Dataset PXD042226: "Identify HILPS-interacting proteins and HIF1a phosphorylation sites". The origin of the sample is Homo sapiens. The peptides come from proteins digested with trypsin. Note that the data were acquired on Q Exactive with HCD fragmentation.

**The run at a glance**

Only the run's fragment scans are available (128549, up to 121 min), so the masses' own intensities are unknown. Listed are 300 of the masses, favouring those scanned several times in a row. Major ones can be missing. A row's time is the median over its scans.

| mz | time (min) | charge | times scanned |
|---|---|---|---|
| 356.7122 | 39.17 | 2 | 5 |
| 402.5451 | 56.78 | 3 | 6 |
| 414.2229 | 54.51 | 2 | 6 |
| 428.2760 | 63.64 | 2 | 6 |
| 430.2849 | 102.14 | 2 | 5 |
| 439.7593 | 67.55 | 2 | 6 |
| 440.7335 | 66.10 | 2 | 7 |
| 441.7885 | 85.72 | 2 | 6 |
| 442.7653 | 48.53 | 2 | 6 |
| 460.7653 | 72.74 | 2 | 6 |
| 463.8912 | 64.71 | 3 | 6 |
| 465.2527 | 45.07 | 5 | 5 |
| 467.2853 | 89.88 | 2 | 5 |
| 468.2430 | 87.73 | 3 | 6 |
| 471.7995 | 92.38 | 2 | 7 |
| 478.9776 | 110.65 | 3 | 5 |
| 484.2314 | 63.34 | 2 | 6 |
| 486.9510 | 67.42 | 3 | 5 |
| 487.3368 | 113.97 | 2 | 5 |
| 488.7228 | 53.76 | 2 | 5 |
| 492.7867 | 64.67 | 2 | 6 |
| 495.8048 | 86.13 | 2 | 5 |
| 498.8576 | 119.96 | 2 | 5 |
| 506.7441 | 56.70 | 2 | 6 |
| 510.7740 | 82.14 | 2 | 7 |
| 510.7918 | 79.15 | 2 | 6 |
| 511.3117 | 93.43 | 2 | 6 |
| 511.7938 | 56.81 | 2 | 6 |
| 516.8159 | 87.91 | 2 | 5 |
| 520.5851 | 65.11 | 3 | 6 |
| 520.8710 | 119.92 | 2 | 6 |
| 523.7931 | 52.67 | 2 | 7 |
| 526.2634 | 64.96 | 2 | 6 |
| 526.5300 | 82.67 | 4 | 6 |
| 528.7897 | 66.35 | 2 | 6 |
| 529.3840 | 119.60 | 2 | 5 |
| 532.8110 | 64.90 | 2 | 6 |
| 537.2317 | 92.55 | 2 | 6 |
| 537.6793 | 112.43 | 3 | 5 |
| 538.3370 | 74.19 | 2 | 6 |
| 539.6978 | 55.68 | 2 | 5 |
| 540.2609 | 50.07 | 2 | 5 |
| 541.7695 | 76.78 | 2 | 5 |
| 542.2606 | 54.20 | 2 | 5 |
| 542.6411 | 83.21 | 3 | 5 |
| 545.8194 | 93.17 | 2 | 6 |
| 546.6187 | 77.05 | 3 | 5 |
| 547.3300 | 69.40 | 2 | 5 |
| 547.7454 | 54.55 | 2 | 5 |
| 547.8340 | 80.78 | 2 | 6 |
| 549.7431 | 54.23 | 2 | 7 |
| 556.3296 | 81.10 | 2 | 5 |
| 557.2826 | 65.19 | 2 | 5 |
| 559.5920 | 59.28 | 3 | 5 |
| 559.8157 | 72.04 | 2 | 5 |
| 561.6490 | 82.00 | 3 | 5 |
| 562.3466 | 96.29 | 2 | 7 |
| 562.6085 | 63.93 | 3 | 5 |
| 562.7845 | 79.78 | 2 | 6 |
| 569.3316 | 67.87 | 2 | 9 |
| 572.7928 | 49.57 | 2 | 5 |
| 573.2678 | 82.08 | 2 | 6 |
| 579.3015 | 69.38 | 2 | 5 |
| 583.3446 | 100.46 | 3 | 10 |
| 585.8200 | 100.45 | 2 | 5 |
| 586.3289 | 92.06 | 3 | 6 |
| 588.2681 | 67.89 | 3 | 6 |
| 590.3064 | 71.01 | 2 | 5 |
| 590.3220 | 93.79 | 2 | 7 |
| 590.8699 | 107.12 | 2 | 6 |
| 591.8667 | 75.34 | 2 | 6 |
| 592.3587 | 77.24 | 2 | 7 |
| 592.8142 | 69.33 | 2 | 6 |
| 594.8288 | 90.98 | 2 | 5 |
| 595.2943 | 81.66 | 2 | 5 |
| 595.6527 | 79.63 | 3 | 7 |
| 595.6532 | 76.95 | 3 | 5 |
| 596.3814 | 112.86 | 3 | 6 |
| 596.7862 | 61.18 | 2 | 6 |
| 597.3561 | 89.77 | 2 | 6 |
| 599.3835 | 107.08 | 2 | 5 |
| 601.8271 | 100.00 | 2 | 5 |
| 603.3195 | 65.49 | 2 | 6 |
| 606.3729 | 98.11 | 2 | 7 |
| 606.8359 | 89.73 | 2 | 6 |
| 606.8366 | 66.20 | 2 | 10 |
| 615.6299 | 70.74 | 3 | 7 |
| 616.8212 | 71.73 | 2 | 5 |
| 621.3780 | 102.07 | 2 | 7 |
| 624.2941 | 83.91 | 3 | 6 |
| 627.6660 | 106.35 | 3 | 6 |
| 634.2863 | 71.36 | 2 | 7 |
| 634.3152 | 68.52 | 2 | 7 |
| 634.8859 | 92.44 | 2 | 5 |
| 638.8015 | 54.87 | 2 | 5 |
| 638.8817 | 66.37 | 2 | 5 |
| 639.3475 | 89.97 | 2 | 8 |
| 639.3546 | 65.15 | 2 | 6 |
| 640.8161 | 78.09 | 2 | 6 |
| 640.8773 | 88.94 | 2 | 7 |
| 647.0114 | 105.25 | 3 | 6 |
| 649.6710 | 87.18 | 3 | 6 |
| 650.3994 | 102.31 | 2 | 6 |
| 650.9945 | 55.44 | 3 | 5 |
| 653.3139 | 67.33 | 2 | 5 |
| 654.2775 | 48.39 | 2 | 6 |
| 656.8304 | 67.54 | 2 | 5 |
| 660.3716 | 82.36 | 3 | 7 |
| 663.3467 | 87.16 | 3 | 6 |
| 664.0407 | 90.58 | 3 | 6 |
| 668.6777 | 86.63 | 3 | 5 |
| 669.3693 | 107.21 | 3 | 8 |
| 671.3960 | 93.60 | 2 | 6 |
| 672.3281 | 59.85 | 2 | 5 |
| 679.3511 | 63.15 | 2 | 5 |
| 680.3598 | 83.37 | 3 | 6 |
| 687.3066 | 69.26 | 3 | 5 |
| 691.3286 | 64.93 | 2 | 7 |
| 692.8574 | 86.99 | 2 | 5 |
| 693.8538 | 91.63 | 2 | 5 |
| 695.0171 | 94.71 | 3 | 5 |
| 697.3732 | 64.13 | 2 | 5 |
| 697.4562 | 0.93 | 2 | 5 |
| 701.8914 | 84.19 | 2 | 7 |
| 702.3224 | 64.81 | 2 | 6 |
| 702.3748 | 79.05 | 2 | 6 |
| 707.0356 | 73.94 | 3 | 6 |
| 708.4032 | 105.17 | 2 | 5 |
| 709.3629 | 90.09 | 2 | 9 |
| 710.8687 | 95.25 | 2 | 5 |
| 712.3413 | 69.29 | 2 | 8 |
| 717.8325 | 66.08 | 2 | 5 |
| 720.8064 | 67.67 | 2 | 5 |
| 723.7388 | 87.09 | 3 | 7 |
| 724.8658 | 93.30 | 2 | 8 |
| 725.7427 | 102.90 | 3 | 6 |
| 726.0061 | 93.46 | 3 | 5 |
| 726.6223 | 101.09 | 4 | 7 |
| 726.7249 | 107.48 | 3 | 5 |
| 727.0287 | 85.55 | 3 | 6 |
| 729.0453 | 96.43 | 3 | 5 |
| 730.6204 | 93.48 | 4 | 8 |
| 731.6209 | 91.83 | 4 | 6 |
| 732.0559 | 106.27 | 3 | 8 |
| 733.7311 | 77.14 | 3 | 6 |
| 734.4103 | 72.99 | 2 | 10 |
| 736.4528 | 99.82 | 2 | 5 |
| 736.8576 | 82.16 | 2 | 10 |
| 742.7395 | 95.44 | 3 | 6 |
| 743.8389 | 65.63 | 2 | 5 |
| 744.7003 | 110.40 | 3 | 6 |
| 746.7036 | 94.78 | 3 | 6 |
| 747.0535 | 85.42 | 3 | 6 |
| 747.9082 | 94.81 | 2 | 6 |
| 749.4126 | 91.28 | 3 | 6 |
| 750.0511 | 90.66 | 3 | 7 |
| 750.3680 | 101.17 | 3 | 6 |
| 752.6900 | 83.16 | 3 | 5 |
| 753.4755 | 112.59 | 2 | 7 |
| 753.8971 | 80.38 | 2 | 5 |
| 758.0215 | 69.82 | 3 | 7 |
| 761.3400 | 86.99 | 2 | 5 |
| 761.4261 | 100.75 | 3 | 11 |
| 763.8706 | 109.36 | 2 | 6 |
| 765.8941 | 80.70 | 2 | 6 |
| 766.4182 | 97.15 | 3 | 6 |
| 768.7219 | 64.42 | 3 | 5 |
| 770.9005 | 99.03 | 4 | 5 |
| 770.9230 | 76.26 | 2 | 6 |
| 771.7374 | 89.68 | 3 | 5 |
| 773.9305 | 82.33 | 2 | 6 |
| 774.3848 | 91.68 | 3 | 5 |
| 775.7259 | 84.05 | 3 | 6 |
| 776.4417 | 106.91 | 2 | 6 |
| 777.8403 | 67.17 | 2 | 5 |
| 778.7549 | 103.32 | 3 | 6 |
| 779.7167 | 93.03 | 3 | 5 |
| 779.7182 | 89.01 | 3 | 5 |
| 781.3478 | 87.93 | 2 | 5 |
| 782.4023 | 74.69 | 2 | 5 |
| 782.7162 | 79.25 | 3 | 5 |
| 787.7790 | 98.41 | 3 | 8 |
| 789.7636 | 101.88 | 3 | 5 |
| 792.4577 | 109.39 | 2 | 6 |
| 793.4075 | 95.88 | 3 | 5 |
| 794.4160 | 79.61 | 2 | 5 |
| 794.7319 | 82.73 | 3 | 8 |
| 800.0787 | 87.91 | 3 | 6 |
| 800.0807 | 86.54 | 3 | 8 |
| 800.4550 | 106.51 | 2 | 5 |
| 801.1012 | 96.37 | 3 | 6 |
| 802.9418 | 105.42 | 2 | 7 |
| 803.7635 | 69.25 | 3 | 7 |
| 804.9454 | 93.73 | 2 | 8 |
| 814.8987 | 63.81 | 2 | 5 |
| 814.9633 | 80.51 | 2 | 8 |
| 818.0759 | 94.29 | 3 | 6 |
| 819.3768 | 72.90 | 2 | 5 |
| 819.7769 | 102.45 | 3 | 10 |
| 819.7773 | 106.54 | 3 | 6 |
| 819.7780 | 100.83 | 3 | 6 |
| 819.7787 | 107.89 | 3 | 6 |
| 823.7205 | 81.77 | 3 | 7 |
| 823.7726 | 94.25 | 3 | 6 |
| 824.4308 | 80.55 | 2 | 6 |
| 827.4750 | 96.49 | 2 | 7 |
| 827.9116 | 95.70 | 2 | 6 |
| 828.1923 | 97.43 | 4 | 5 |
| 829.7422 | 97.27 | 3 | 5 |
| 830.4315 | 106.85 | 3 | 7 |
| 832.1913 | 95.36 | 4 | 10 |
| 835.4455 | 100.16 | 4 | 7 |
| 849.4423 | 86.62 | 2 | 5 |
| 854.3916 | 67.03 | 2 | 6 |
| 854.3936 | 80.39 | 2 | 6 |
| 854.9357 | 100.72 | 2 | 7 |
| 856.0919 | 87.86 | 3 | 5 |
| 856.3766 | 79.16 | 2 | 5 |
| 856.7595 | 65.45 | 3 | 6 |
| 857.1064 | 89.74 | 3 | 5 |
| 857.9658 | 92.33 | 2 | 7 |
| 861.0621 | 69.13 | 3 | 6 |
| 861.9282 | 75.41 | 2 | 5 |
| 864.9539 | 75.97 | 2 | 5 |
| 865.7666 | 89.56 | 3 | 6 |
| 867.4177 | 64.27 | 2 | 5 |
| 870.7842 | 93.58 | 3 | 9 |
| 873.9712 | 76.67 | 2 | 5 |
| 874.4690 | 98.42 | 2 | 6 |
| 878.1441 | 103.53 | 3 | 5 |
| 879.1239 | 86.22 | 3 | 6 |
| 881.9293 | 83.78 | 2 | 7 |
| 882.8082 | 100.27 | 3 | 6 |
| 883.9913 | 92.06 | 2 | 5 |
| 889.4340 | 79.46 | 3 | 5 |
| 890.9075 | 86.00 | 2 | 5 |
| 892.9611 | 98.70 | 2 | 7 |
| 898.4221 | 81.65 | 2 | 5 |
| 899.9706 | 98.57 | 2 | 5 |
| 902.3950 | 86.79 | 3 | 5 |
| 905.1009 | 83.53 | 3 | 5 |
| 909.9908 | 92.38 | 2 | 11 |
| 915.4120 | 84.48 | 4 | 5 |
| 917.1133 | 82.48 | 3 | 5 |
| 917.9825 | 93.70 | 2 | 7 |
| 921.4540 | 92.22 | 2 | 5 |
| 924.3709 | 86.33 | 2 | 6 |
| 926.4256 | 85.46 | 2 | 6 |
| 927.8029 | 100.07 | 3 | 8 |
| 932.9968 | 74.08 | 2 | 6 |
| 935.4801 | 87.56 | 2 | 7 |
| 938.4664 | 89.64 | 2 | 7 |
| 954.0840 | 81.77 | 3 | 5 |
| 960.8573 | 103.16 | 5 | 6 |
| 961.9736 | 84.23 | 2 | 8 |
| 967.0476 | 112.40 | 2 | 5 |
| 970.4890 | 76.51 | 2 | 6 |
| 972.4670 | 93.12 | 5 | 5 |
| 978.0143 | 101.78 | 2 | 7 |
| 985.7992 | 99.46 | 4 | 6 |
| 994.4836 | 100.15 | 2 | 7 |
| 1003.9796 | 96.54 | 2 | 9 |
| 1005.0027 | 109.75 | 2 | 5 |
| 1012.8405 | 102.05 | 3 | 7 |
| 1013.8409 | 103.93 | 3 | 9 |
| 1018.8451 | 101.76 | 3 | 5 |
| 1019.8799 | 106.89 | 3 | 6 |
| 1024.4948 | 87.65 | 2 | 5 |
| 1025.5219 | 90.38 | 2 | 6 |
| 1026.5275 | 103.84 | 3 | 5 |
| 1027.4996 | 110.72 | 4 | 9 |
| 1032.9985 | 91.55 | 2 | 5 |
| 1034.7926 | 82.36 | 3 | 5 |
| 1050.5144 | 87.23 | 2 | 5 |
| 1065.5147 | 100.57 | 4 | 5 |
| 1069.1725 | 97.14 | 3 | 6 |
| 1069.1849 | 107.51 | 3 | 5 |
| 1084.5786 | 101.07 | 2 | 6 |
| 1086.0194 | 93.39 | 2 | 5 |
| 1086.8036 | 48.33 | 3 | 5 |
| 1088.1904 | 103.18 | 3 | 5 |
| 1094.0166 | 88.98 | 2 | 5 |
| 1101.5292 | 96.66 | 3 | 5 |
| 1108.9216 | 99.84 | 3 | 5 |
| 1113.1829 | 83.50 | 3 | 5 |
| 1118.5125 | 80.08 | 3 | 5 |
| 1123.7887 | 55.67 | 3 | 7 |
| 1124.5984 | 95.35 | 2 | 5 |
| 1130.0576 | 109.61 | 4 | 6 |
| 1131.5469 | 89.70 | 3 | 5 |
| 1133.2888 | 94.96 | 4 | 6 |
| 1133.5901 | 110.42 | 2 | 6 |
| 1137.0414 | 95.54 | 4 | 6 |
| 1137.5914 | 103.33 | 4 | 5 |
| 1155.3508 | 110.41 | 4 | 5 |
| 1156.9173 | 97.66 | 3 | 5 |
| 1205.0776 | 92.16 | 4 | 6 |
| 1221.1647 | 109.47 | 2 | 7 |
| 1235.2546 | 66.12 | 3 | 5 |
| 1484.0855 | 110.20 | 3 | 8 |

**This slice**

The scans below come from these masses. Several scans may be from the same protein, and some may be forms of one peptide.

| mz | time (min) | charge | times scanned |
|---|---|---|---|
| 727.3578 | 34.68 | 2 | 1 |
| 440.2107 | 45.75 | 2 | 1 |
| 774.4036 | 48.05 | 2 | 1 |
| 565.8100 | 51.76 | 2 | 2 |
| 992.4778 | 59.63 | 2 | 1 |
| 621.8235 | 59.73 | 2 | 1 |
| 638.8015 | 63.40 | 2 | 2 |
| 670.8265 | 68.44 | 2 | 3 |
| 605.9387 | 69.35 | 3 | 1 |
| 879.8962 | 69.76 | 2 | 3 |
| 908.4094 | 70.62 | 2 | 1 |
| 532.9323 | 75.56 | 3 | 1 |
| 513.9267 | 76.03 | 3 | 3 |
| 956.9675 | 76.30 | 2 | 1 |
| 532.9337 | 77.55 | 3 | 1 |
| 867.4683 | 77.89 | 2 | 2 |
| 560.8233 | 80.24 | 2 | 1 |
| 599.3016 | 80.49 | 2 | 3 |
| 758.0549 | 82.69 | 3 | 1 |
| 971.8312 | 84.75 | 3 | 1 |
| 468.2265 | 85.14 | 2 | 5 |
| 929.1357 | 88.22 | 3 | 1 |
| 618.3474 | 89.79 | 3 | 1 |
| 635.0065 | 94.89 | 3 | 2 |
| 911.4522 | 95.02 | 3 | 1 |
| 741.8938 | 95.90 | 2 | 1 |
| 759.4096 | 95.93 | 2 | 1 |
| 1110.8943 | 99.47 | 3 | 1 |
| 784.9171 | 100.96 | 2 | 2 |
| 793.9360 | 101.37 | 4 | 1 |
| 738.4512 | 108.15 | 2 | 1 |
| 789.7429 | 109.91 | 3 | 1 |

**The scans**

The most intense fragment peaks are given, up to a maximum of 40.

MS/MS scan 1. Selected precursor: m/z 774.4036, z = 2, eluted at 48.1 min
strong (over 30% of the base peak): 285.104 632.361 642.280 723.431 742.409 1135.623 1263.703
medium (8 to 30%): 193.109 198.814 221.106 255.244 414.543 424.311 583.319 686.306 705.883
Fragment ions:
m/z 723.431: y(7)
m/z 1135.623: y(11)
m/z 1263.703: y(12)
m/z 632.361: y(12)++
m/z 705.883: y(13)++
m/z 285.104: b(2)
m/z 221.106: b(2)-CH4SO
m/z 742.409: precursor-CH4SO++
Top hit: HM(+15.99)KPSVEPAPPVSR (possible, 60%); alternatively none of these (possible, 40%)
From: Ribonuclease H1 (RNASEH1, O60930), if the peptide is right

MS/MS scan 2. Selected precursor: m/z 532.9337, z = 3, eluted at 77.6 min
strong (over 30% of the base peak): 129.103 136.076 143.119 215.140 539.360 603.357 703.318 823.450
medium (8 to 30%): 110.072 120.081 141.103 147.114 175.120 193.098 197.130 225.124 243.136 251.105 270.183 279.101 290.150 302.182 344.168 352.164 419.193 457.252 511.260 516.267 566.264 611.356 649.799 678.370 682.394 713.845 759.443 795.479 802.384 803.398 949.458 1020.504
Fragment ions:
m/z 175.120: y(1)
m/z 290.150: y(2)
m/z 419.193: y(3)
m/z 566.264: y(4)
m/z 703.318: y(5)
m/z 352.164: y(5)++
m/z 802.384: y(6)
m/z 949.458: y(7)
m/z 1020.504: y(8)
m/z 649.799: y(10)++
m/z 713.845: y(11)++
m/z 516.267: b(8)++
m/z 141.103: b(2)-H2O++
m/z 143.119: a(1)
m/z 251.105: internal DY-CO
m/z 279.101: internal DY
m/z 110.072: imm(H)
m/z 120.081: imm(F)
m/z 136.076: imm(Y)
Top hit: (+57.02)-LKDYAFVHFEDR (likely, 75%); alternatively LK(+57.02)DYAFVHFEDR (unlikely, 5%); alternatively none of these (unlikely, 20%)
Too few site-determining ions to place the modification firmly.
From: Heterogeneous nuclear ribonucleoprotein R (HNRNPR, O43390)

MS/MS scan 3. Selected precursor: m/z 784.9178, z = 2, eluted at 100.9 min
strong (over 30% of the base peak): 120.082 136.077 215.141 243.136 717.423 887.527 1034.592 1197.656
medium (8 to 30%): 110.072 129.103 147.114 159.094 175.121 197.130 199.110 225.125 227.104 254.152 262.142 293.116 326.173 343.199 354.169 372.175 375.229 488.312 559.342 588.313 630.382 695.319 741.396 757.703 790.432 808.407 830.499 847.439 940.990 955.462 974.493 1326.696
Fragment ions:
m/z 147.114: y(1)
m/z 262.142: y(2)
m/z 375.229: y(3)
m/z 488.312: y(4)
m/z 559.342: y(5)
m/z 630.382: y(6)
m/z 717.423: y(7)
m/z 830.499: y(8)
m/z 887.527: y(9)
m/z 1034.592: y(10)
m/z 1197.656: y(11)
m/z 1326.696: y(12)
m/z 243.136: b(2)
m/z 372.175: b(3)
m/z 129.103: y(1)-H2O
m/z 225.125: b(2)-H2O
m/z 354.169: b(3)-H2O
m/z 215.141: a(2)
m/z 293.116: internal EY
m/z 343.199: internal LSAA
m/z 120.082: imm(F)
m/z 136.077: imm(Y)
Top hit: ELEYFGLSAAILDK (confident, 99%)
From: General transcription factor 3C polypeptide 3 (GTF3C3, Q9Y5Q9)

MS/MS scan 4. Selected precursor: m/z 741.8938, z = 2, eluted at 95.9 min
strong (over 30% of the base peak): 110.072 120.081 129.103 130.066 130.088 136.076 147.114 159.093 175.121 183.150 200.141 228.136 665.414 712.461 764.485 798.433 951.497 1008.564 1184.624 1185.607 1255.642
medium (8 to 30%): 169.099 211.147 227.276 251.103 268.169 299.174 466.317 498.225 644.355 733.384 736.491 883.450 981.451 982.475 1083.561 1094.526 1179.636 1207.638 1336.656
Fragment ions:
m/z 147.114: y(1)
m/z 883.450: y(7)
m/z 1083.561: y(9)
m/z 1184.624: y(10)
m/z 1255.642: y(11)
m/z 228.136: b(2)
m/z 299.174: b(3)
m/z 981.451: b(9)
m/z 1094.526: b(10)
m/z 1207.638: b(11)
m/z 1336.656: b(12)
m/z 129.103: y(1)-H2O
m/z 130.088: y(1)-NH3
m/z 200.141: a(2)
m/z 1179.636: a(11)
m/z 733.384: precursor-NH3++
Top hit: NLATTVTEEILEK with a sodium ion in place of a proton (+21.982 Da); the site is not settled (probable, 90%)
From: Heterogeneous nuclear ribonucleoprotein R (HNRNPR, O43390)

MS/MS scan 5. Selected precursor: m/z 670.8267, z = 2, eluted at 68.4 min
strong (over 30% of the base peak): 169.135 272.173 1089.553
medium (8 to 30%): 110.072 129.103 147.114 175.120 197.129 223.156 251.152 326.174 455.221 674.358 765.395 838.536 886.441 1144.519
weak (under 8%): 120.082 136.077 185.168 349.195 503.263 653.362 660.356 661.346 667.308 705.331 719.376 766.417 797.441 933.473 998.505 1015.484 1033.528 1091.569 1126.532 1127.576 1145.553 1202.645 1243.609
Fragment ions:
m/z 147.114: y(1)
m/z 349.195: y(3)
m/z 674.358: y(6)
m/z 886.441: y(8)
m/z 1015.484: y(9)
m/z 1144.519: y(10)
m/z 1243.609: y(11)
m/z 197.129: b(2)
m/z 326.174: b(3)
m/z 455.221: b(4)
m/z 667.308: b(6)
m/z 129.103: y(1)-H2O
m/z 1126.532: y(10)-H2O
m/z 169.135: a(2)
Top hit: PVEEPDPEVMAK (confident, 99%)
From: Heterogeneous nuclear ribonucleoprotein R (HNRNPR, O43390)

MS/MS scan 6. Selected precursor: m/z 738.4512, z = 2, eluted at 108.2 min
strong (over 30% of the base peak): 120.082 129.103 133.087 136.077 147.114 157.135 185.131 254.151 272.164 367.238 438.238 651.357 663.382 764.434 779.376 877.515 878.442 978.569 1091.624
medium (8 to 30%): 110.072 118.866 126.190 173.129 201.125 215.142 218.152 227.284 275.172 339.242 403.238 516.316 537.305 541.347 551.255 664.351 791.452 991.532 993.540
Fragment ions:
m/z 147.114: y(1)
m/z 275.172: y(2)
m/z 438.238: y(3)
m/z 537.305: y(4)
m/z 651.357: y(5)
m/z 764.434: y(6)
m/z 877.515: y(7)
m/z 978.569: y(8)
m/z 185.131: b(2)
m/z 272.164: b(3)
m/z 129.103: y(1)-H2O
m/z 254.151: b(3)-H2O
m/z 367.238: b(4)-H2O
m/z 157.135: a(2)
m/z 173.129: internal LS-CO
m/z 201.125: internal LS
m/z 215.142: internal LT
m/z 136.077: imm(Y)
Top hit: ALSLLTLLNVYQK (confident, 99%)
From: Protein TASOR (TASOR, Q9UK61)

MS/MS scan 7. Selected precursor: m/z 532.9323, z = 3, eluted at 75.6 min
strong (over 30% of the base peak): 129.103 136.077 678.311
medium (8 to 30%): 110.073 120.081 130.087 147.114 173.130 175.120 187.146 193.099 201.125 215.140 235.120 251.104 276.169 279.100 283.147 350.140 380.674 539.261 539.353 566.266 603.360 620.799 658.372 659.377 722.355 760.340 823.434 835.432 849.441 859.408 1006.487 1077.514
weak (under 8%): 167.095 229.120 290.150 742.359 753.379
Fragment ions:
m/z 175.120: y(1)
m/z 290.150: y(2)
m/z 566.266: y(4)
m/z 760.340: y(5)
m/z 380.674: y(5)++
m/z 859.408: y(6)
m/z 1006.487: y(7)
m/z 1077.514: y(8)
m/z 539.261: y(8)++
m/z 620.799: y(9)++
m/z 678.311: y(10)++
m/z 742.359: y(11)++
m/z 251.104: internal DY-CO
m/z 279.100: internal DY
m/z 350.140: internal DYA
m/z 110.073: imm(H)
m/z 120.081: imm(F)
m/z 136.077: imm(Y)
Top hit: LKDYAFVH(+57.02)FEDR (probable, 85%); alternatively none of these (unlikely, 15%)
From: Heterogeneous nuclear ribonucleoprotein R (HNRNPR, O43390)

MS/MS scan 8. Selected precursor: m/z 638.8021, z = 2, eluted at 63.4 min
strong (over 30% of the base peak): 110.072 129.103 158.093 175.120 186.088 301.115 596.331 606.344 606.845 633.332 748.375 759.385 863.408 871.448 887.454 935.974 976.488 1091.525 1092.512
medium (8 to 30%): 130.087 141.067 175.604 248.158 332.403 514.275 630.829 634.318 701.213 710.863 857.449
Fragment ions:
m/z 175.120: y(1)
m/z 514.275: y(4)
m/z 748.375: y(6)
m/z 863.408: y(7)
m/z 976.488: y(8)
m/z 1091.525: y(9)
m/z 186.088: b(2)
m/z 301.115: b(3)
m/z 158.093: a(2)
m/z 110.072: imm(H)
Top hit: NADLDSFTTHR (confident, 99%)
From: F-box/WD repeat-containing protein 8 (FBXW8, Q8N3Y1)

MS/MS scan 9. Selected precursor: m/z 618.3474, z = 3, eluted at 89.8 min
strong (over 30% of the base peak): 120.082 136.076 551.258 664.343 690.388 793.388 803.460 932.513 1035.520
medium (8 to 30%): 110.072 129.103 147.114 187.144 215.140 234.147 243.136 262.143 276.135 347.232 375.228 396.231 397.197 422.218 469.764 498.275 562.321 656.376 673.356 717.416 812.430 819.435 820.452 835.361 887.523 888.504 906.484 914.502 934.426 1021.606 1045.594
Relative to scan 3, this peptide measures about 284.20 Da heavier. Shared peaks include scan 3's y(1), y(2), y(3), y(7) and y(9). Shifted by that mass: that scan's b(3) to 656.376 (b(5) here).
Fragment ions:
m/z 147.114: y(1)
m/z 262.143: y(2)
m/z 375.228: y(3)
m/z 717.416: y(7)
m/z 887.523: y(9)
m/z 656.376: b(5)
m/z 819.435: b(6)
m/z 129.103: y(1)-H2O
m/z 120.082: imm(F)
m/z 136.076: imm(Y)
Top hit: RKELEYFGLSAAILDK (probable, 90%)
From: General transcription factor 3C polypeptide 3 (GTF3C3, Q9Y5Q9)

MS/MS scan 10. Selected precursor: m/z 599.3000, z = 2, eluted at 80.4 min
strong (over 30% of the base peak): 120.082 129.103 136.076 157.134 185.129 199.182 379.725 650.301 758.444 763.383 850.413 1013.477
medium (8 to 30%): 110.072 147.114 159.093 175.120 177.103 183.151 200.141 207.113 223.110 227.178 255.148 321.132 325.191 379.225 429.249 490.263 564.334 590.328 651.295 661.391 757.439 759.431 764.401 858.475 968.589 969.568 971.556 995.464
Fragment ions:
m/z 175.120: y(1)
m/z 490.263: y(4)
m/z 650.301: y(5)
m/z 763.383: y(6)
m/z 850.413: y(7)
m/z 1013.477: y(8)
m/z 185.129: b(2)
m/z 995.464: y(8)-H2O
m/z 157.134: a(2)
m/z 136.076: imm(Y)
Top hit: AIYSLC(+57.02)DLSR (confident, 99%)
From: General transcription factor 3C polypeptide 3 (GTF3C3, Q9Y5Q9)

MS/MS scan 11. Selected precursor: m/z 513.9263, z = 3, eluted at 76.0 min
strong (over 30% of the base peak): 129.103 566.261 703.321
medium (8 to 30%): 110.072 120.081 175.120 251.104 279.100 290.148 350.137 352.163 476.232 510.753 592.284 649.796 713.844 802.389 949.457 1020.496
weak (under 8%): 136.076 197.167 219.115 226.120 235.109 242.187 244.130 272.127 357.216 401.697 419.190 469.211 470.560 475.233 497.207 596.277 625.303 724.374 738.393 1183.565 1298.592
Against scan 7, the neutral mass is about 57.02 Da lighter. The peaks in common include scan 7's y(1), y(2) and y(4). Moved by the same mass, divided by the ion's charge: scan 7's y(5) to 703.321, y(5)++ to 352.163, y(6) to 802.389, y(7) to 949.457, y(8) to 1020.496.
Fragment ions:
m/z 175.120: y(1)
m/z 290.148: y(2)
m/z 419.190: y(3)
m/z 566.261: y(4)
m/z 703.321: y(5)
m/z 352.163: y(5)++
m/z 802.389: y(6)
m/z 401.697: y(6)++
m/z 949.457: y(7)
m/z 475.233: y(7)++
m/z 1020.496: y(8)
m/z 510.753: y(8)++
m/z 1183.565: y(9)
m/z 592.284: y(9)++
m/z 1298.592: y(10)
m/z 649.796: y(10)++
m/z 713.844: y(11)++
m/z 476.232: y(11)+++
m/z 242.187: b(2)
m/z 357.216: b(3)
m/z 738.393: b(6)
m/z 219.115: internal AF
m/z 235.109: internal YA
m/z 244.130: internal KD
m/z 251.104: internal DY-CO
m/z 279.100: internal DY
m/z 350.137: internal DYA
m/z 497.207: internal DYAF
m/z 110.072: imm(H)
m/z 120.081: imm(F)
m/z 136.076: imm(Y)
Top hit: LKDYAFVHFEDR (confident, 99%)
From: Heterogeneous nuclear ribonucleoprotein R (HNRNPR, O43390)

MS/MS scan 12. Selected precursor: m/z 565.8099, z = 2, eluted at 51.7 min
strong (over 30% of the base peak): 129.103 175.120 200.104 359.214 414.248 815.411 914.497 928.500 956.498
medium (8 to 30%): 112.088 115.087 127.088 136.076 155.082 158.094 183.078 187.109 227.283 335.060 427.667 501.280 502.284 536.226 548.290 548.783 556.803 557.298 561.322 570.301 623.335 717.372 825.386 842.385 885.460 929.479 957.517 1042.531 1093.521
Fragment ions:
m/z 175.120: y(1)
m/z 414.248: y(4)
m/z 561.322: y(5)
m/z 359.214: y(6)++
m/z 200.104: b(2)
m/z 570.301: b(5)
m/z 717.372: b(6)
m/z 885.460: b(8)
m/z 956.498: b(9)
m/z 158.094: y(1)-NH3
m/z 815.411: y(7)-NH3
m/z 914.497: y(8)-NH3
m/z 183.078: b(2)-NH3
m/z 928.500: a(9)
m/z 556.803: precursor-H2O++
m/z 557.298: precursor-NH3++
m/z 112.088: imm(R-NH3)
Top hit: AQVDRFPAAR (confident, 99%)
From: Ribonuclease H1 (RNASEH1, O60930)

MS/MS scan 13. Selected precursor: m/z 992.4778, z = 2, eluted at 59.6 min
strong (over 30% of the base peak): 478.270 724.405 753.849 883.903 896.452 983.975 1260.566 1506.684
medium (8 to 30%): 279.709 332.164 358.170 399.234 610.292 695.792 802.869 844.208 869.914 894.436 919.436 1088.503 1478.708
Fragment ions:
m/z 478.270: y(4)
m/z 894.436: y(8)
m/z 1088.503: y(10)
m/z 1260.566: y(12)
m/z 399.234: b(3)
m/z 724.405: b(6)
m/z 896.452: b(8)
m/z 610.292: b(11)++
m/z 1506.684: b(14)
m/z 753.849: b(14)++
m/z 883.903: b(16)++
m/z 919.436: b(17)++
m/z 983.975: precursor-NH3++
m/z 332.164: internal PYA
Top hit: LREPLDGDGHESAEPYAK (probable, 90%)
From: Ribonuclease H1 (RNASEH1, O60930)

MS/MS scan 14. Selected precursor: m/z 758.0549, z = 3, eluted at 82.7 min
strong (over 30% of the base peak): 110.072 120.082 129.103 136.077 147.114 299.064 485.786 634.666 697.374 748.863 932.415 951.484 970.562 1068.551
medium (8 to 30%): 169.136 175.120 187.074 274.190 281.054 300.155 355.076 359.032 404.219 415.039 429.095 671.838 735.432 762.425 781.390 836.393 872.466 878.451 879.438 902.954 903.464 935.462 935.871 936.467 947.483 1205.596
Fragment ions:
m/z 175.120: y(1)
m/z 970.562: y(8)
m/z 485.786: y(8)++
m/z 697.374: y(13)++
m/z 902.954: y(17)++
m/z 951.484: y(18)++
m/z 187.074: b(2)
m/z 300.155: b(3)
m/z 879.438: b(9)
m/z 1068.551: y(9)-NH3
m/z 781.390: y(15)-H2O++
m/z 120.082: imm(F)
m/z 903.464: y(17)++ isotope
Top hit: DALAPPQAN(+0.98)GGPPDPGFLRPQR (likely, 80%); alternatively DALAPPQ(+0.98)ANGGPPDPGFLRPQR (unlikely, 5%)
Too few site-determining ions to place the modification firmly.
From: Myotubularin-related protein 5 (SBF1, O95248)

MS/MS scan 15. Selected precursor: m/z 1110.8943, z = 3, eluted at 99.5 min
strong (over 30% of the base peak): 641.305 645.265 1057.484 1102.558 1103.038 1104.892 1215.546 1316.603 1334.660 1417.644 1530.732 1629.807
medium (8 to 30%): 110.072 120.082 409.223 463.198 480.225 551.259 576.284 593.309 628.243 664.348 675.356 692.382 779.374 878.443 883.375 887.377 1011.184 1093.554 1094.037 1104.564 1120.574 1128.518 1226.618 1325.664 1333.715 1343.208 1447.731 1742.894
Fragment ions:
m/z 641.305: y(5)
m/z 887.377: y(7)
m/z 1057.484: y(9)
m/z 1128.518: y(10)
m/z 1215.546: y(11)
m/z 1316.603: y(12)
m/z 1417.644: y(13)
m/z 1530.732: y(14)
m/z 1629.807: y(15)
m/z 1742.894: y(16)
m/z 1102.558: y(20)-H2O++
m/z 1103.038: y(20)-NH3++
m/z 1104.892: precursor-H2O+++
m/z 480.225: internal QFGF
m/z 110.072: imm(H)
m/z 120.082: imm(F)
Top hit: WQNNLLPSRQFGFIVLTTSAGIMDHEEAR (probable, 90%)
From: Small ribosomal subunit protein uS8 (RPS15A, P62244)

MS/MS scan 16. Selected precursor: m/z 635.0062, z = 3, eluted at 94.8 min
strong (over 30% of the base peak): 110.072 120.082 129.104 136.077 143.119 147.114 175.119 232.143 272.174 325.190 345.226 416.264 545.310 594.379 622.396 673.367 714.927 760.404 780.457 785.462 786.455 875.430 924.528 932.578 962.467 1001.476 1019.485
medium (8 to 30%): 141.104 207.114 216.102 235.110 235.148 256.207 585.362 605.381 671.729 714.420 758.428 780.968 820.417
Fragment ions:
m/z 175.119: y(1)
m/z 232.143: y(2)
m/z 345.226: y(3)
m/z 416.264: y(4)
m/z 545.310: y(5)
m/z 673.367: y(6)
m/z 760.404: y(7)
m/z 875.430: y(8)
m/z 962.467: y(9)
m/z 1019.485: y(10)
m/z 622.396: b(6)
m/z 785.462: b(7)
m/z 1001.476: y(10)-H2O
m/z 605.381: b(6)-NH3
m/z 924.528: b(9)-NH3
m/z 141.104: a(2)
m/z 216.102: internal SQ
m/z 325.190: internal PNI
m/z 714.420: internal PNILLY
m/z 136.077: imm(Y)
Top hit: APNILLYVGSDSQEALGR (confident, 99%)
From: Biotin--protein ligase (HLCS, P50747)

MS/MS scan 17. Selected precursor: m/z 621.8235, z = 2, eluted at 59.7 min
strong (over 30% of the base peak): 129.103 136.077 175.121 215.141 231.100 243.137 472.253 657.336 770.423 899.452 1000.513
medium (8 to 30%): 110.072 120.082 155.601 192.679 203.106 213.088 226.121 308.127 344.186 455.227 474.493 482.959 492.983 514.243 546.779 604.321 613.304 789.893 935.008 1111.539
Fragment ions:
m/z 175.121: y(1)
m/z 472.253: y(4)
m/z 657.336: y(6)
m/z 770.423: y(7)
m/z 899.452: y(8)
m/z 1000.513: y(9)
m/z 243.137: b(2)
m/z 344.186: b(3)
m/z 455.227: y(4)-NH3
m/z 1111.539: y(10)-H2O
m/z 215.141: a(2)
m/z 613.304: precursor-NH3++
m/z 203.106: internal ET-CO
m/z 213.088: internal ET-H2O
m/z 226.121: internal QP
m/z 231.100: internal ET
Top hit: LETELGQPAER (confident, 99%)
From: Myotubularin-related protein 5 (SBF1, O95248)

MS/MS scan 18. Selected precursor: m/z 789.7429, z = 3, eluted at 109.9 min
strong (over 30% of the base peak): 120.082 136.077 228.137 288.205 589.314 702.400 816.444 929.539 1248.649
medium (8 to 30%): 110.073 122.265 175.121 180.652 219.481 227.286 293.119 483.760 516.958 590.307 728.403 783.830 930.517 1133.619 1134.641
Fragment ions:
m/z 175.121: y(1)
m/z 288.205: y(2)
m/z 589.314: y(4)
m/z 702.400: y(5)
m/z 816.444: y(6)
m/z 1133.619: y(9)
m/z 1248.649: y(10)
m/z 228.137: b(2)
m/z 120.082: imm(F)
m/z 136.077: imm(Y)
Top hit: INSSLAVAAYEDGFLNIWDLR (probable, 90%)
From: F-box/WD repeat-containing protein 8 (FBXW8, Q8N3Y1)

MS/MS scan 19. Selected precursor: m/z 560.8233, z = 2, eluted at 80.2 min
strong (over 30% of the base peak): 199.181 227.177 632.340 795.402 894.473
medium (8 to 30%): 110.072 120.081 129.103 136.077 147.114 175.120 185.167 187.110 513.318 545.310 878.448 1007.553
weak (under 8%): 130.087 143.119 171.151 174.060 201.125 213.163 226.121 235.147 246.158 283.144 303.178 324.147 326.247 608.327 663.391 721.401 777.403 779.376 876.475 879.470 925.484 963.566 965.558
Fragment ions:
m/z 175.120: y(1)
m/z 303.178: y(3)
m/z 545.310: y(5)
m/z 632.340: y(6)
m/z 795.402: y(7)
m/z 894.473: y(8)
m/z 1007.553: y(9)
m/z 227.177: b(2)
m/z 326.247: b(3)
m/z 777.403: y(7)-H2O
m/z 199.181: a(2)
m/z 185.167: internal LV-CO
m/z 201.125: internal SL
m/z 213.163: internal LV
m/z 136.077: imm(Y)
Top hit: ILVYSLEAGR (confident, 99%)
From: F-box/WD repeat-containing protein 8 (FBXW8, Q8N3Y1)

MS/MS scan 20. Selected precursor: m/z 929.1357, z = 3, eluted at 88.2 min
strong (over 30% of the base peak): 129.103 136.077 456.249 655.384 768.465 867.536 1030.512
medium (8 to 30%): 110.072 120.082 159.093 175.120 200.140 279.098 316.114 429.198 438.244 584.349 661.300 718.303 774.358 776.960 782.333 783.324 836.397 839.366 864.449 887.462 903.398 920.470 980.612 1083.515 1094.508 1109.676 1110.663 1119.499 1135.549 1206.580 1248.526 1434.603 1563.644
Fragment ions:
m/z 456.249: y(4)
m/z 584.349: y(5)
m/z 655.384: y(6)
m/z 768.465: y(7)
m/z 867.536: y(8)
m/z 980.612: y(9)
m/z 1109.676: y(10)
m/z 1119.499: b(10)
m/z 1248.526: b(11)
m/z 1434.603: b(13)
m/z 1563.644: b(14)
m/z 782.333: b(14)++
m/z 903.398: b(16)++
m/z 129.103: y(1)-H2O
m/z 438.244: y(4)-H2O
m/z 200.140: internal AK
Top hit: AMDEMNGKEIEGEEIEIVLAKPPDK (probable, 90%)
From: Heterogeneous nuclear ribonucleoprotein R (HNRNPR, O43390)

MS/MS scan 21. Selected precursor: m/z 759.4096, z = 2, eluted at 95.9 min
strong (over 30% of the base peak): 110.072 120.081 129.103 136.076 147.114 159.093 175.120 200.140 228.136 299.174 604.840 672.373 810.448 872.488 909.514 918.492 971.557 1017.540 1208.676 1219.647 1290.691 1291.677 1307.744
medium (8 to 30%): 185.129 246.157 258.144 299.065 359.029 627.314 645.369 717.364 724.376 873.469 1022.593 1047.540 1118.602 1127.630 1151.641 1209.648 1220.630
Fragment ions:
m/z 147.114: y(1)
m/z 918.492: y(7)
m/z 1017.540: y(8)
m/z 1118.602: y(9)
m/z 1219.647: y(10)
m/z 1290.691: y(11)
m/z 228.136: b(2)
m/z 299.174: b(3)
m/z 129.103: y(1)-H2O
m/z 258.144: y(2)-H2O
m/z 200.140: a(2)
Top hit: NLATTVTE(+57.02)EILEK (unlikely, 35%); alternatively NLATTVTEE(+57.02)ILEK (unlikely, 35%); alternatively none of these (unlikely, 30%)
Too few site-determining ions to place the modification firmly.
From: Heterogeneous nuclear ribonucleoprotein R (HNRNPR, O43390), if the peptide is right

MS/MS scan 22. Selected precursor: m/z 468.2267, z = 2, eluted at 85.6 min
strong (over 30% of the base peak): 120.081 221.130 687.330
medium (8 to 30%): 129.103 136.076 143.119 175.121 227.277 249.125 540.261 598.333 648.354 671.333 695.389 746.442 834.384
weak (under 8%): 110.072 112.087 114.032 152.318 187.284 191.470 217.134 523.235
Fragment ions:
m/z 175.121: y(1)
m/z 687.330: y(5)
m/z 834.384: y(6)
m/z 249.125: b(2)
m/z 221.130: a(2)
m/z 110.072: imm(H)
m/z 112.087: imm(R-NH3)
m/z 120.081: imm(F)
Top hit: TFM(+15.99)DHLR (probable, 85%); alternatively none of these (unlikely, 15%)
From: E3 ubiquitin-protein ligase UBR2 (UBR2, Q8IWV8)

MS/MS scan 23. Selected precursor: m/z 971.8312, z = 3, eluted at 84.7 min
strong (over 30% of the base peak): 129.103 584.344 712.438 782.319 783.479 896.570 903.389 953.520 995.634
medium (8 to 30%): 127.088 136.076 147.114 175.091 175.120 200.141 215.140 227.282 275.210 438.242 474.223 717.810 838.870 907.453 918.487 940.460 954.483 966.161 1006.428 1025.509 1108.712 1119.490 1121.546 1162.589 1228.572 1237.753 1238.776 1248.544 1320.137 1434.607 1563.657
Relative to scan 20, this peptide measures about 128.09 Da heavier. Recurring here: scan 20's b(10), b(11), b(13), b(14), b(14)++ and b(16)++. Moved by the same mass: scan 20's y(4) to 584.344 (y(5) here), y(5) to 712.438 (y(6) here), y(6) to 783.479 (y(7) here), y(7) to 896.570 (y(8) here), y(8) to 995.634 (y(9) here).
Fragment ions:
m/z 147.114: y(1)
m/z 275.210: y(2)
m/z 584.344: y(5)
m/z 712.438: y(6)
m/z 783.479: y(7)
m/z 896.570: y(8)
m/z 995.634: y(9)
m/z 1108.712: y(10)
m/z 1237.753: y(11)
m/z 1119.490: b(10)
m/z 1248.544: b(11)
m/z 1434.607: b(13)
m/z 717.810: b(13)++
m/z 1563.657: b(14)
m/z 782.319: b(14)++
m/z 838.870: b(15)++
m/z 903.389: b(16)++
m/z 1320.137: b(24)++
m/z 129.103: y(1)-H2O
m/z 175.091: a(2)
m/z 966.161: precursor-NH3+++
m/z 200.141: internal AK
Top hit: AMDEMNGKEIEGEEIEIVLAKPPDKK (confident, 99%)
From: Heterogeneous nuclear ribonucleoprotein R (HNRNPR, O43390)

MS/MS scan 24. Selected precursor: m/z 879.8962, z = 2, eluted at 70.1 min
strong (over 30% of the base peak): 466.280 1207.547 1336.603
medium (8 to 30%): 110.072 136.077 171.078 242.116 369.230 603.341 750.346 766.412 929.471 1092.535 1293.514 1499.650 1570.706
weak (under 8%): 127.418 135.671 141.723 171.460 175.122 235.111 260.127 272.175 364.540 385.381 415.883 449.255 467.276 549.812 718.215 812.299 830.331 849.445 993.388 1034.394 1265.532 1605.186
Fragment ions:
m/z 175.122: y(1)
m/z 272.175: y(2)
m/z 369.230: y(3)
m/z 466.280: y(4)
m/z 603.341: y(5)
m/z 766.412: y(6)
m/z 929.471: y(7)
m/z 1092.535: y(8)
m/z 1207.547: y(9)
m/z 1336.603: y(10)
m/z 1499.650: y(11)
m/z 750.346: y(11)++
m/z 1570.706: y(12)
m/z 260.127: b(3)
m/z 830.331: b(7)
m/z 993.388: b(8)
m/z 1293.514: b(10)
m/z 449.255: y(4)-NH3
m/z 171.078: b(2)-H2O
m/z 242.116: b(3)-H2O
m/z 812.299: b(7)-H2O
m/z 235.111: internal AY
m/z 110.072: imm(H)
m/z 136.077: imm(Y)
Top hit: STAYEDYYYHPPPR (confident, 99%)
From: Heterogeneous nuclear ribonucleoprotein R (HNRNPR, O43390)

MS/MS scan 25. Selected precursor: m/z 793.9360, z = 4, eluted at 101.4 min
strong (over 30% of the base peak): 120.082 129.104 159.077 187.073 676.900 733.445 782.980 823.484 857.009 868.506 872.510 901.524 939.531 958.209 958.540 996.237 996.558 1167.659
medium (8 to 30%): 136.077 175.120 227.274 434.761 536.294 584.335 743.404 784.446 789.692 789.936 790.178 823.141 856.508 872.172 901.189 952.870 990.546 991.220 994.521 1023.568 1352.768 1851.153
Fragment ions:
m/z 175.120: y(1)
m/z 868.506: y(7)
m/z 434.761: y(7)++
m/z 1167.659: y(10)
m/z 584.335: y(10)++
m/z 1352.768: y(12)
m/z 676.900: y(12)++
m/z 733.445: y(13)++
m/z 782.980: y(14)++
m/z 856.508: y(15)++
m/z 823.141: y(22)+++
m/z 872.172: y(23)+++
m/z 901.189: y(24)+++
m/z 958.209: y(26)+++
m/z 996.237: y(27)+++
m/z 187.073: b(2)
m/z 994.521: b(19)-H2O++
m/z 159.077: a(2)
m/z 789.692: precursor-NH3++++
m/z 120.082: imm(F)
m/z 789.936: precursor-NH3++++ isotope
m/z 857.009: y(15)++ isotope
m/z 872.510: y(23)+++ isotope
m/z 901.524: y(24)+++ isotope
m/z 958.540: y(26)+++ isotope
Top hit: DANGNSFATRLSNIFVIGKGNKPWISLPR (probable, 90%)
From: Small ribosomal subunit protein eS4, X isoform (RPS4X, P62701)

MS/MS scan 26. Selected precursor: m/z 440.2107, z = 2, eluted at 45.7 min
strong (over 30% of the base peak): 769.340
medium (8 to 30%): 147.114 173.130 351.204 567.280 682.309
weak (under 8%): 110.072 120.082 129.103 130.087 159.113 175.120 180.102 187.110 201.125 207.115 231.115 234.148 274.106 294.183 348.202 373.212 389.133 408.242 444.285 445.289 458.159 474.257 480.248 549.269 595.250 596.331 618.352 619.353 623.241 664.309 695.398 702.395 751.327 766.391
Fragment ions:
m/z 147.114: y(1)
m/z 373.212: y(3)
m/z 474.257: y(4)
m/z 129.103: y(1)-H2O
m/z 130.087: y(1)-NH3
m/z 120.082: imm(F)
Top hit: EFETPEK (possible, 50%); alternatively none of these (possible, 50%)
From: Nucleolar protein 58 (NOP58, Q9Y2X3), if the peptide is right

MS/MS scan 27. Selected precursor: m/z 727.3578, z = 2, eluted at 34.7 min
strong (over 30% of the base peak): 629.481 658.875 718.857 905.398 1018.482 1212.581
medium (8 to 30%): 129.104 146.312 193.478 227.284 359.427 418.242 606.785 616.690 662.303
Fragment ions:
m/z 418.242: y(3)
m/z 905.398: y(7)
m/z 1018.482: y(8)
m/z 606.785: y(10)++
Top hit: LQGHLENEDKDR (probable, 90%)
From: Biotin--protein ligase (HLCS, P50747)

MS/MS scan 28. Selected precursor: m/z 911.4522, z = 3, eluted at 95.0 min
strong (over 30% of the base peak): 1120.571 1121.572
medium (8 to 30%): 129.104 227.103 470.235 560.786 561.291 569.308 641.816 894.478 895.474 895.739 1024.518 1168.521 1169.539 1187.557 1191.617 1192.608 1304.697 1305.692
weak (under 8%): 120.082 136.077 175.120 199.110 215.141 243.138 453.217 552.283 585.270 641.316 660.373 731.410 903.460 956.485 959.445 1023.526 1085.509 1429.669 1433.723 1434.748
Fragment ions: nothing assigned
Top hit: no reliable match

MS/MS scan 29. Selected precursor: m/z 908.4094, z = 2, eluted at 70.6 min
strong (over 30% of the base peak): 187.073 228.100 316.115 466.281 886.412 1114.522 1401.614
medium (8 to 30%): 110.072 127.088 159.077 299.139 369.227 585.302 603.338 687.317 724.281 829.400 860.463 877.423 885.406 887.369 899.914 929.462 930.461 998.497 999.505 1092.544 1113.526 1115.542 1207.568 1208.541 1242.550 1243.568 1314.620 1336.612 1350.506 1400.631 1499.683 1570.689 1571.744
Relative to scan 24, the neutral mass is about 57.03 Da heavier. Shared peaks include that scan's y(4), y(5), y(7), y(8), y(9), y(10), y(11) and y(12).
Fragment ions:
m/z 369.227: y(3)
m/z 466.281: y(4)
m/z 603.338: y(5)
m/z 929.462: y(7)
m/z 1092.544: y(8)
m/z 1207.568: y(9)
m/z 1336.612: y(10)
m/z 1499.683: y(11)
m/z 1570.689: y(12)
m/z 724.281: b(6)
m/z 1350.506: b(10)
m/z 228.100: b(2)-H2O
m/z 299.139: b(3)-H2O
m/z 110.072: imm(H)
m/z 930.461: y(7) isotope
Top hit: (+57.02)-STAYEDYYYHPPPR (likely, 70%); alternatively none of these (unlikely, 30%)
From: Heterogeneous nuclear ribonucleoprotein R (HNRNPR, O43390), if the peptide is right

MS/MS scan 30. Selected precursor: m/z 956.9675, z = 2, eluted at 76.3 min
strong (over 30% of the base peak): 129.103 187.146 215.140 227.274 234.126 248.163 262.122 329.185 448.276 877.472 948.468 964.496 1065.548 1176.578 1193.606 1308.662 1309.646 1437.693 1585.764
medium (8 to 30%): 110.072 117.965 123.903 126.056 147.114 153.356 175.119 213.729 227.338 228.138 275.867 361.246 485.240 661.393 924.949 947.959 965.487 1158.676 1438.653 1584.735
Fragment ions:
m/z 147.114: y(1)
m/z 248.163: y(2)
m/z 361.246: y(3)
m/z 448.276: y(4)
m/z 661.393: y(6)
m/z 877.472: y(8)
m/z 964.496: y(9)
m/z 1065.548: y(10)
m/z 1193.606: y(11)
m/z 1308.662: y(12)
m/z 1437.693: y(13)
m/z 1584.735: y(14)
m/z 215.140: b(2)
m/z 329.185: b(3)
m/z 129.103: y(1)-H2O
m/z 1176.578: y(11)-NH3
m/z 187.146: a(2)
m/z 947.959: precursor-H2O++
m/z 948.468: precursor-NH3++
m/z 234.126: internal NF-CO
m/z 262.122: internal NF
Top hit: TLNFEDQTSTDNVSITK (confident, 99%)
From: Zinc finger C3H1 domain-containing protein (ZFC3H1, O60293)

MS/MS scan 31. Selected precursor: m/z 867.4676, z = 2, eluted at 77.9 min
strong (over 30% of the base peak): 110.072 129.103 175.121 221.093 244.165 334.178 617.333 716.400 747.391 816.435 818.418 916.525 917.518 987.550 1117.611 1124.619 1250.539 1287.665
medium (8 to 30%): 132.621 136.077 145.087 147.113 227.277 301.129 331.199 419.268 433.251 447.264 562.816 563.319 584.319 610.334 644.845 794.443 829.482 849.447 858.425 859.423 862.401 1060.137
Fragment ions:
m/z 147.113: y(1)
m/z 244.165: y(2)
m/z 331.199: y(3)
m/z 617.333: y(6)
m/z 716.400: y(7)
m/z 829.482: y(8)
m/z 916.525: y(9)
m/z 987.550: y(10)
m/z 1124.619: y(11)
m/z 562.816: y(11)++
m/z 1287.665: y(12)
m/z 221.093: b(2)
m/z 334.178: b(3)
m/z 447.264: b(4)
m/z 610.334: b(5)
m/z 747.391: b(6)
m/z 818.418: b(7)
m/z 1117.611: b(10)
m/z 129.103: y(1)-H2O
m/z 419.268: a(4)
m/z 301.129: internal YH
m/z 110.072: imm(H)
m/z 136.077: imm(Y)
m/z 563.319: y(11)++ isotope
Top hit: YGLIYHASLVGQTSPK (confident, 99%)
From: Nucleolar protein 58 (NOP58, Q9Y2X3)

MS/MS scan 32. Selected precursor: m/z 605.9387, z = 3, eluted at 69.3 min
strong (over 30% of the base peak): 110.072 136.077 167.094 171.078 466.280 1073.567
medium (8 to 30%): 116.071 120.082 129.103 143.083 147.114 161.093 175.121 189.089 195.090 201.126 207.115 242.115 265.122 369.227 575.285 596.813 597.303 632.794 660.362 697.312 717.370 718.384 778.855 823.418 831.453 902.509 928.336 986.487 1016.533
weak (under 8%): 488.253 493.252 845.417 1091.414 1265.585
Compared with scan 24, the neutral mass is about 57.02 Da heavier. Recurring here: scan 24's y(1), y(3) and y(4). Shifted by that mass, divided by the ion's charge: that scan's y(5) to 660.362, y(6) to 823.418, y(7) to 986.487, y(11)++ to 778.855.
Fragment ions:
m/z 175.121: y(1)
m/z 369.227: y(3)
m/z 466.280: y(4)
m/z 660.362: y(5)
m/z 823.418: y(6)
m/z 986.487: y(7)
m/z 575.285: y(8)++
m/z 632.794: y(9)++
m/z 697.312: y(10)++
m/z 778.855: y(11)++
m/z 189.089: b(2)
m/z 171.078: b(2)-H2O
m/z 242.115: b(3)-H2O
m/z 161.093: a(2)
m/z 110.072: imm(H)
m/z 136.077: imm(Y)
Top hit: STAYEDYYYH(+57.02)PPPR (probable, 90%)
From: Heterogeneous nuclear ribonucleoprotein R (HNRNPR, O43390)

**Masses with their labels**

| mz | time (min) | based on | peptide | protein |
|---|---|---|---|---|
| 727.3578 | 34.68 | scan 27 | LQGHLENEDKDR | HLCS |
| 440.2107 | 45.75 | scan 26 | EFETPEK (only a guess) | NOP58, if the peptide is right |
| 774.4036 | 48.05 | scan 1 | HM(+15.99)KPSVEPAPPVSR (uncertain) | RNASEH1, if the peptide is right |
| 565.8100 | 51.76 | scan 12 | AQVDRFPAAR | RNASEH1 |
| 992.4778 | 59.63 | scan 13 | LREPLDGDGHESAEPYAK | RNASEH1 |
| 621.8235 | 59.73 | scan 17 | LETELGQPAER | SBF1 |
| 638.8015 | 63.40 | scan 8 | NADLDSFTTHR | FBXW8 |
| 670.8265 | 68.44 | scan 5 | PVEEPDPEVMAK | HNRNPR |
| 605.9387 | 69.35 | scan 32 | STAYEDYYYH(+57.02)PPPR | HNRNPR |
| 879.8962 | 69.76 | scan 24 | STAYEDYYYHPPPR | HNRNPR |
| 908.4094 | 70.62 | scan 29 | (+57.02)-STAYEDYYYHPPPR (uncertain) | HNRNPR, if the peptide is right |
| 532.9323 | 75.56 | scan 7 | LKDYAFVH(+57.02)FEDR | HNRNPR |
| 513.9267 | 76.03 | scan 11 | LKDYAFVHFEDR | HNRNPR |
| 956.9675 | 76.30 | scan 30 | TLNFEDQTSTDNVSITK | ZFC3H1 |
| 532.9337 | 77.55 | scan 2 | (+57.02)-LKDYAFVHFEDR (site uncertain) | HNRNPR |
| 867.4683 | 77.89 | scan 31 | YGLIYHASLVGQTSPK | NOP58 |
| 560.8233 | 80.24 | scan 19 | ILVYSLEAGR | FBXW8 |
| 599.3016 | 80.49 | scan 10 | AIYSLC(+57.02)DLSR | GTF3C3 |
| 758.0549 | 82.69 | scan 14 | DALAPPQAN(+0.98)GGPPDPGFLRPQR (site uncertain) | SBF1 |
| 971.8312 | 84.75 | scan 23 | AMDEMNGKEIEGEEIEIVLAKPPDKK | HNRNPR |
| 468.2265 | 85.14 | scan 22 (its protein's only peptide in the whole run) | TFM(+15.99)DHLR | UBR2 (rests on one peptide) |
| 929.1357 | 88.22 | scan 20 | AMDEMNGKEIEGEEIEIVLAKPPDK | HNRNPR |
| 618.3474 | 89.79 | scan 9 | RKELEYFGLSAAILDK | GTF3C3 |
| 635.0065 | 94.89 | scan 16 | APNILLYVGSDSQEALGR | HLCS |
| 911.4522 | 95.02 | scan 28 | unassigned | - |
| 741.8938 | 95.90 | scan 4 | NLATTVTEEILEK, carrying a sodium ion in place of a proton (+21.982 Da) at an undetermined site | HNRNPR |
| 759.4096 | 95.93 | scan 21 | NLATTVTE(+57.02)EILEK (only a guess) | HNRNPR, if the peptide is right |
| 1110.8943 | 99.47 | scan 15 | WQNNLLPSRQFGFIVLTTSAGIMDHEEAR | RPS15A |
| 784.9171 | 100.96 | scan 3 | ELEYFGLSAAILDK | GTF3C3 |
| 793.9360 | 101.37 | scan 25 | DANGNSFATRLSNIFVIGKGNKPWISLPR | RPS4X |
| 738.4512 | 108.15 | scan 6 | ALSLLTLLNVYQK | TASOR |
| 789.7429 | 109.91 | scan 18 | INSSLAVAAYEDGFLNIWDLR | FBXW8 |

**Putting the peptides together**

- Scans 2, 4, 5, 7, 11, 20, 23, 24 and 32: 6 peptides of Heterogeneous nuclear ribonucleoprotein R (HNRNPR, O43390). These scans cover residues 328-339, 347-359, 373-384, 390-415 and 428-441 of its 633 residues. Scans 21 and 29 may belong here too.
- Scans 3, 9 and 10: 3 peptides of General transcription factor 3C polypeptide 3 (GTF3C3, Q9Y5Q9). These scans cover residues 632-641 and 665-680 of its 886 residues.
- Scans 8, 18 and 19: 3 peptides of F-box/WD repeat-containing protein 8 (FBXW8, Q8N3Y1). These scans cover residues 267-287, 414-423 and 540-550 of its 598 residues.
- Scans 12 and 13: 2 peptides of Ribonuclease H1 (RNASEH1, O60930). These scans cover residues 48-57 and 99-116 of its 286 residues. Scan 1 may belong here too.
- Scans 14 and 17: 2 peptides of Myotubularin-related protein 5 (SBF1, O95248). These scans cover residues 1303-1324 and 1661-1671 of its 1868 residues.
- Scans 16 and 27: 2 peptides of Biotin--protein ligase (HLCS, P50747). These scans cover residues 161-178 and 303-314 of its 726 residues.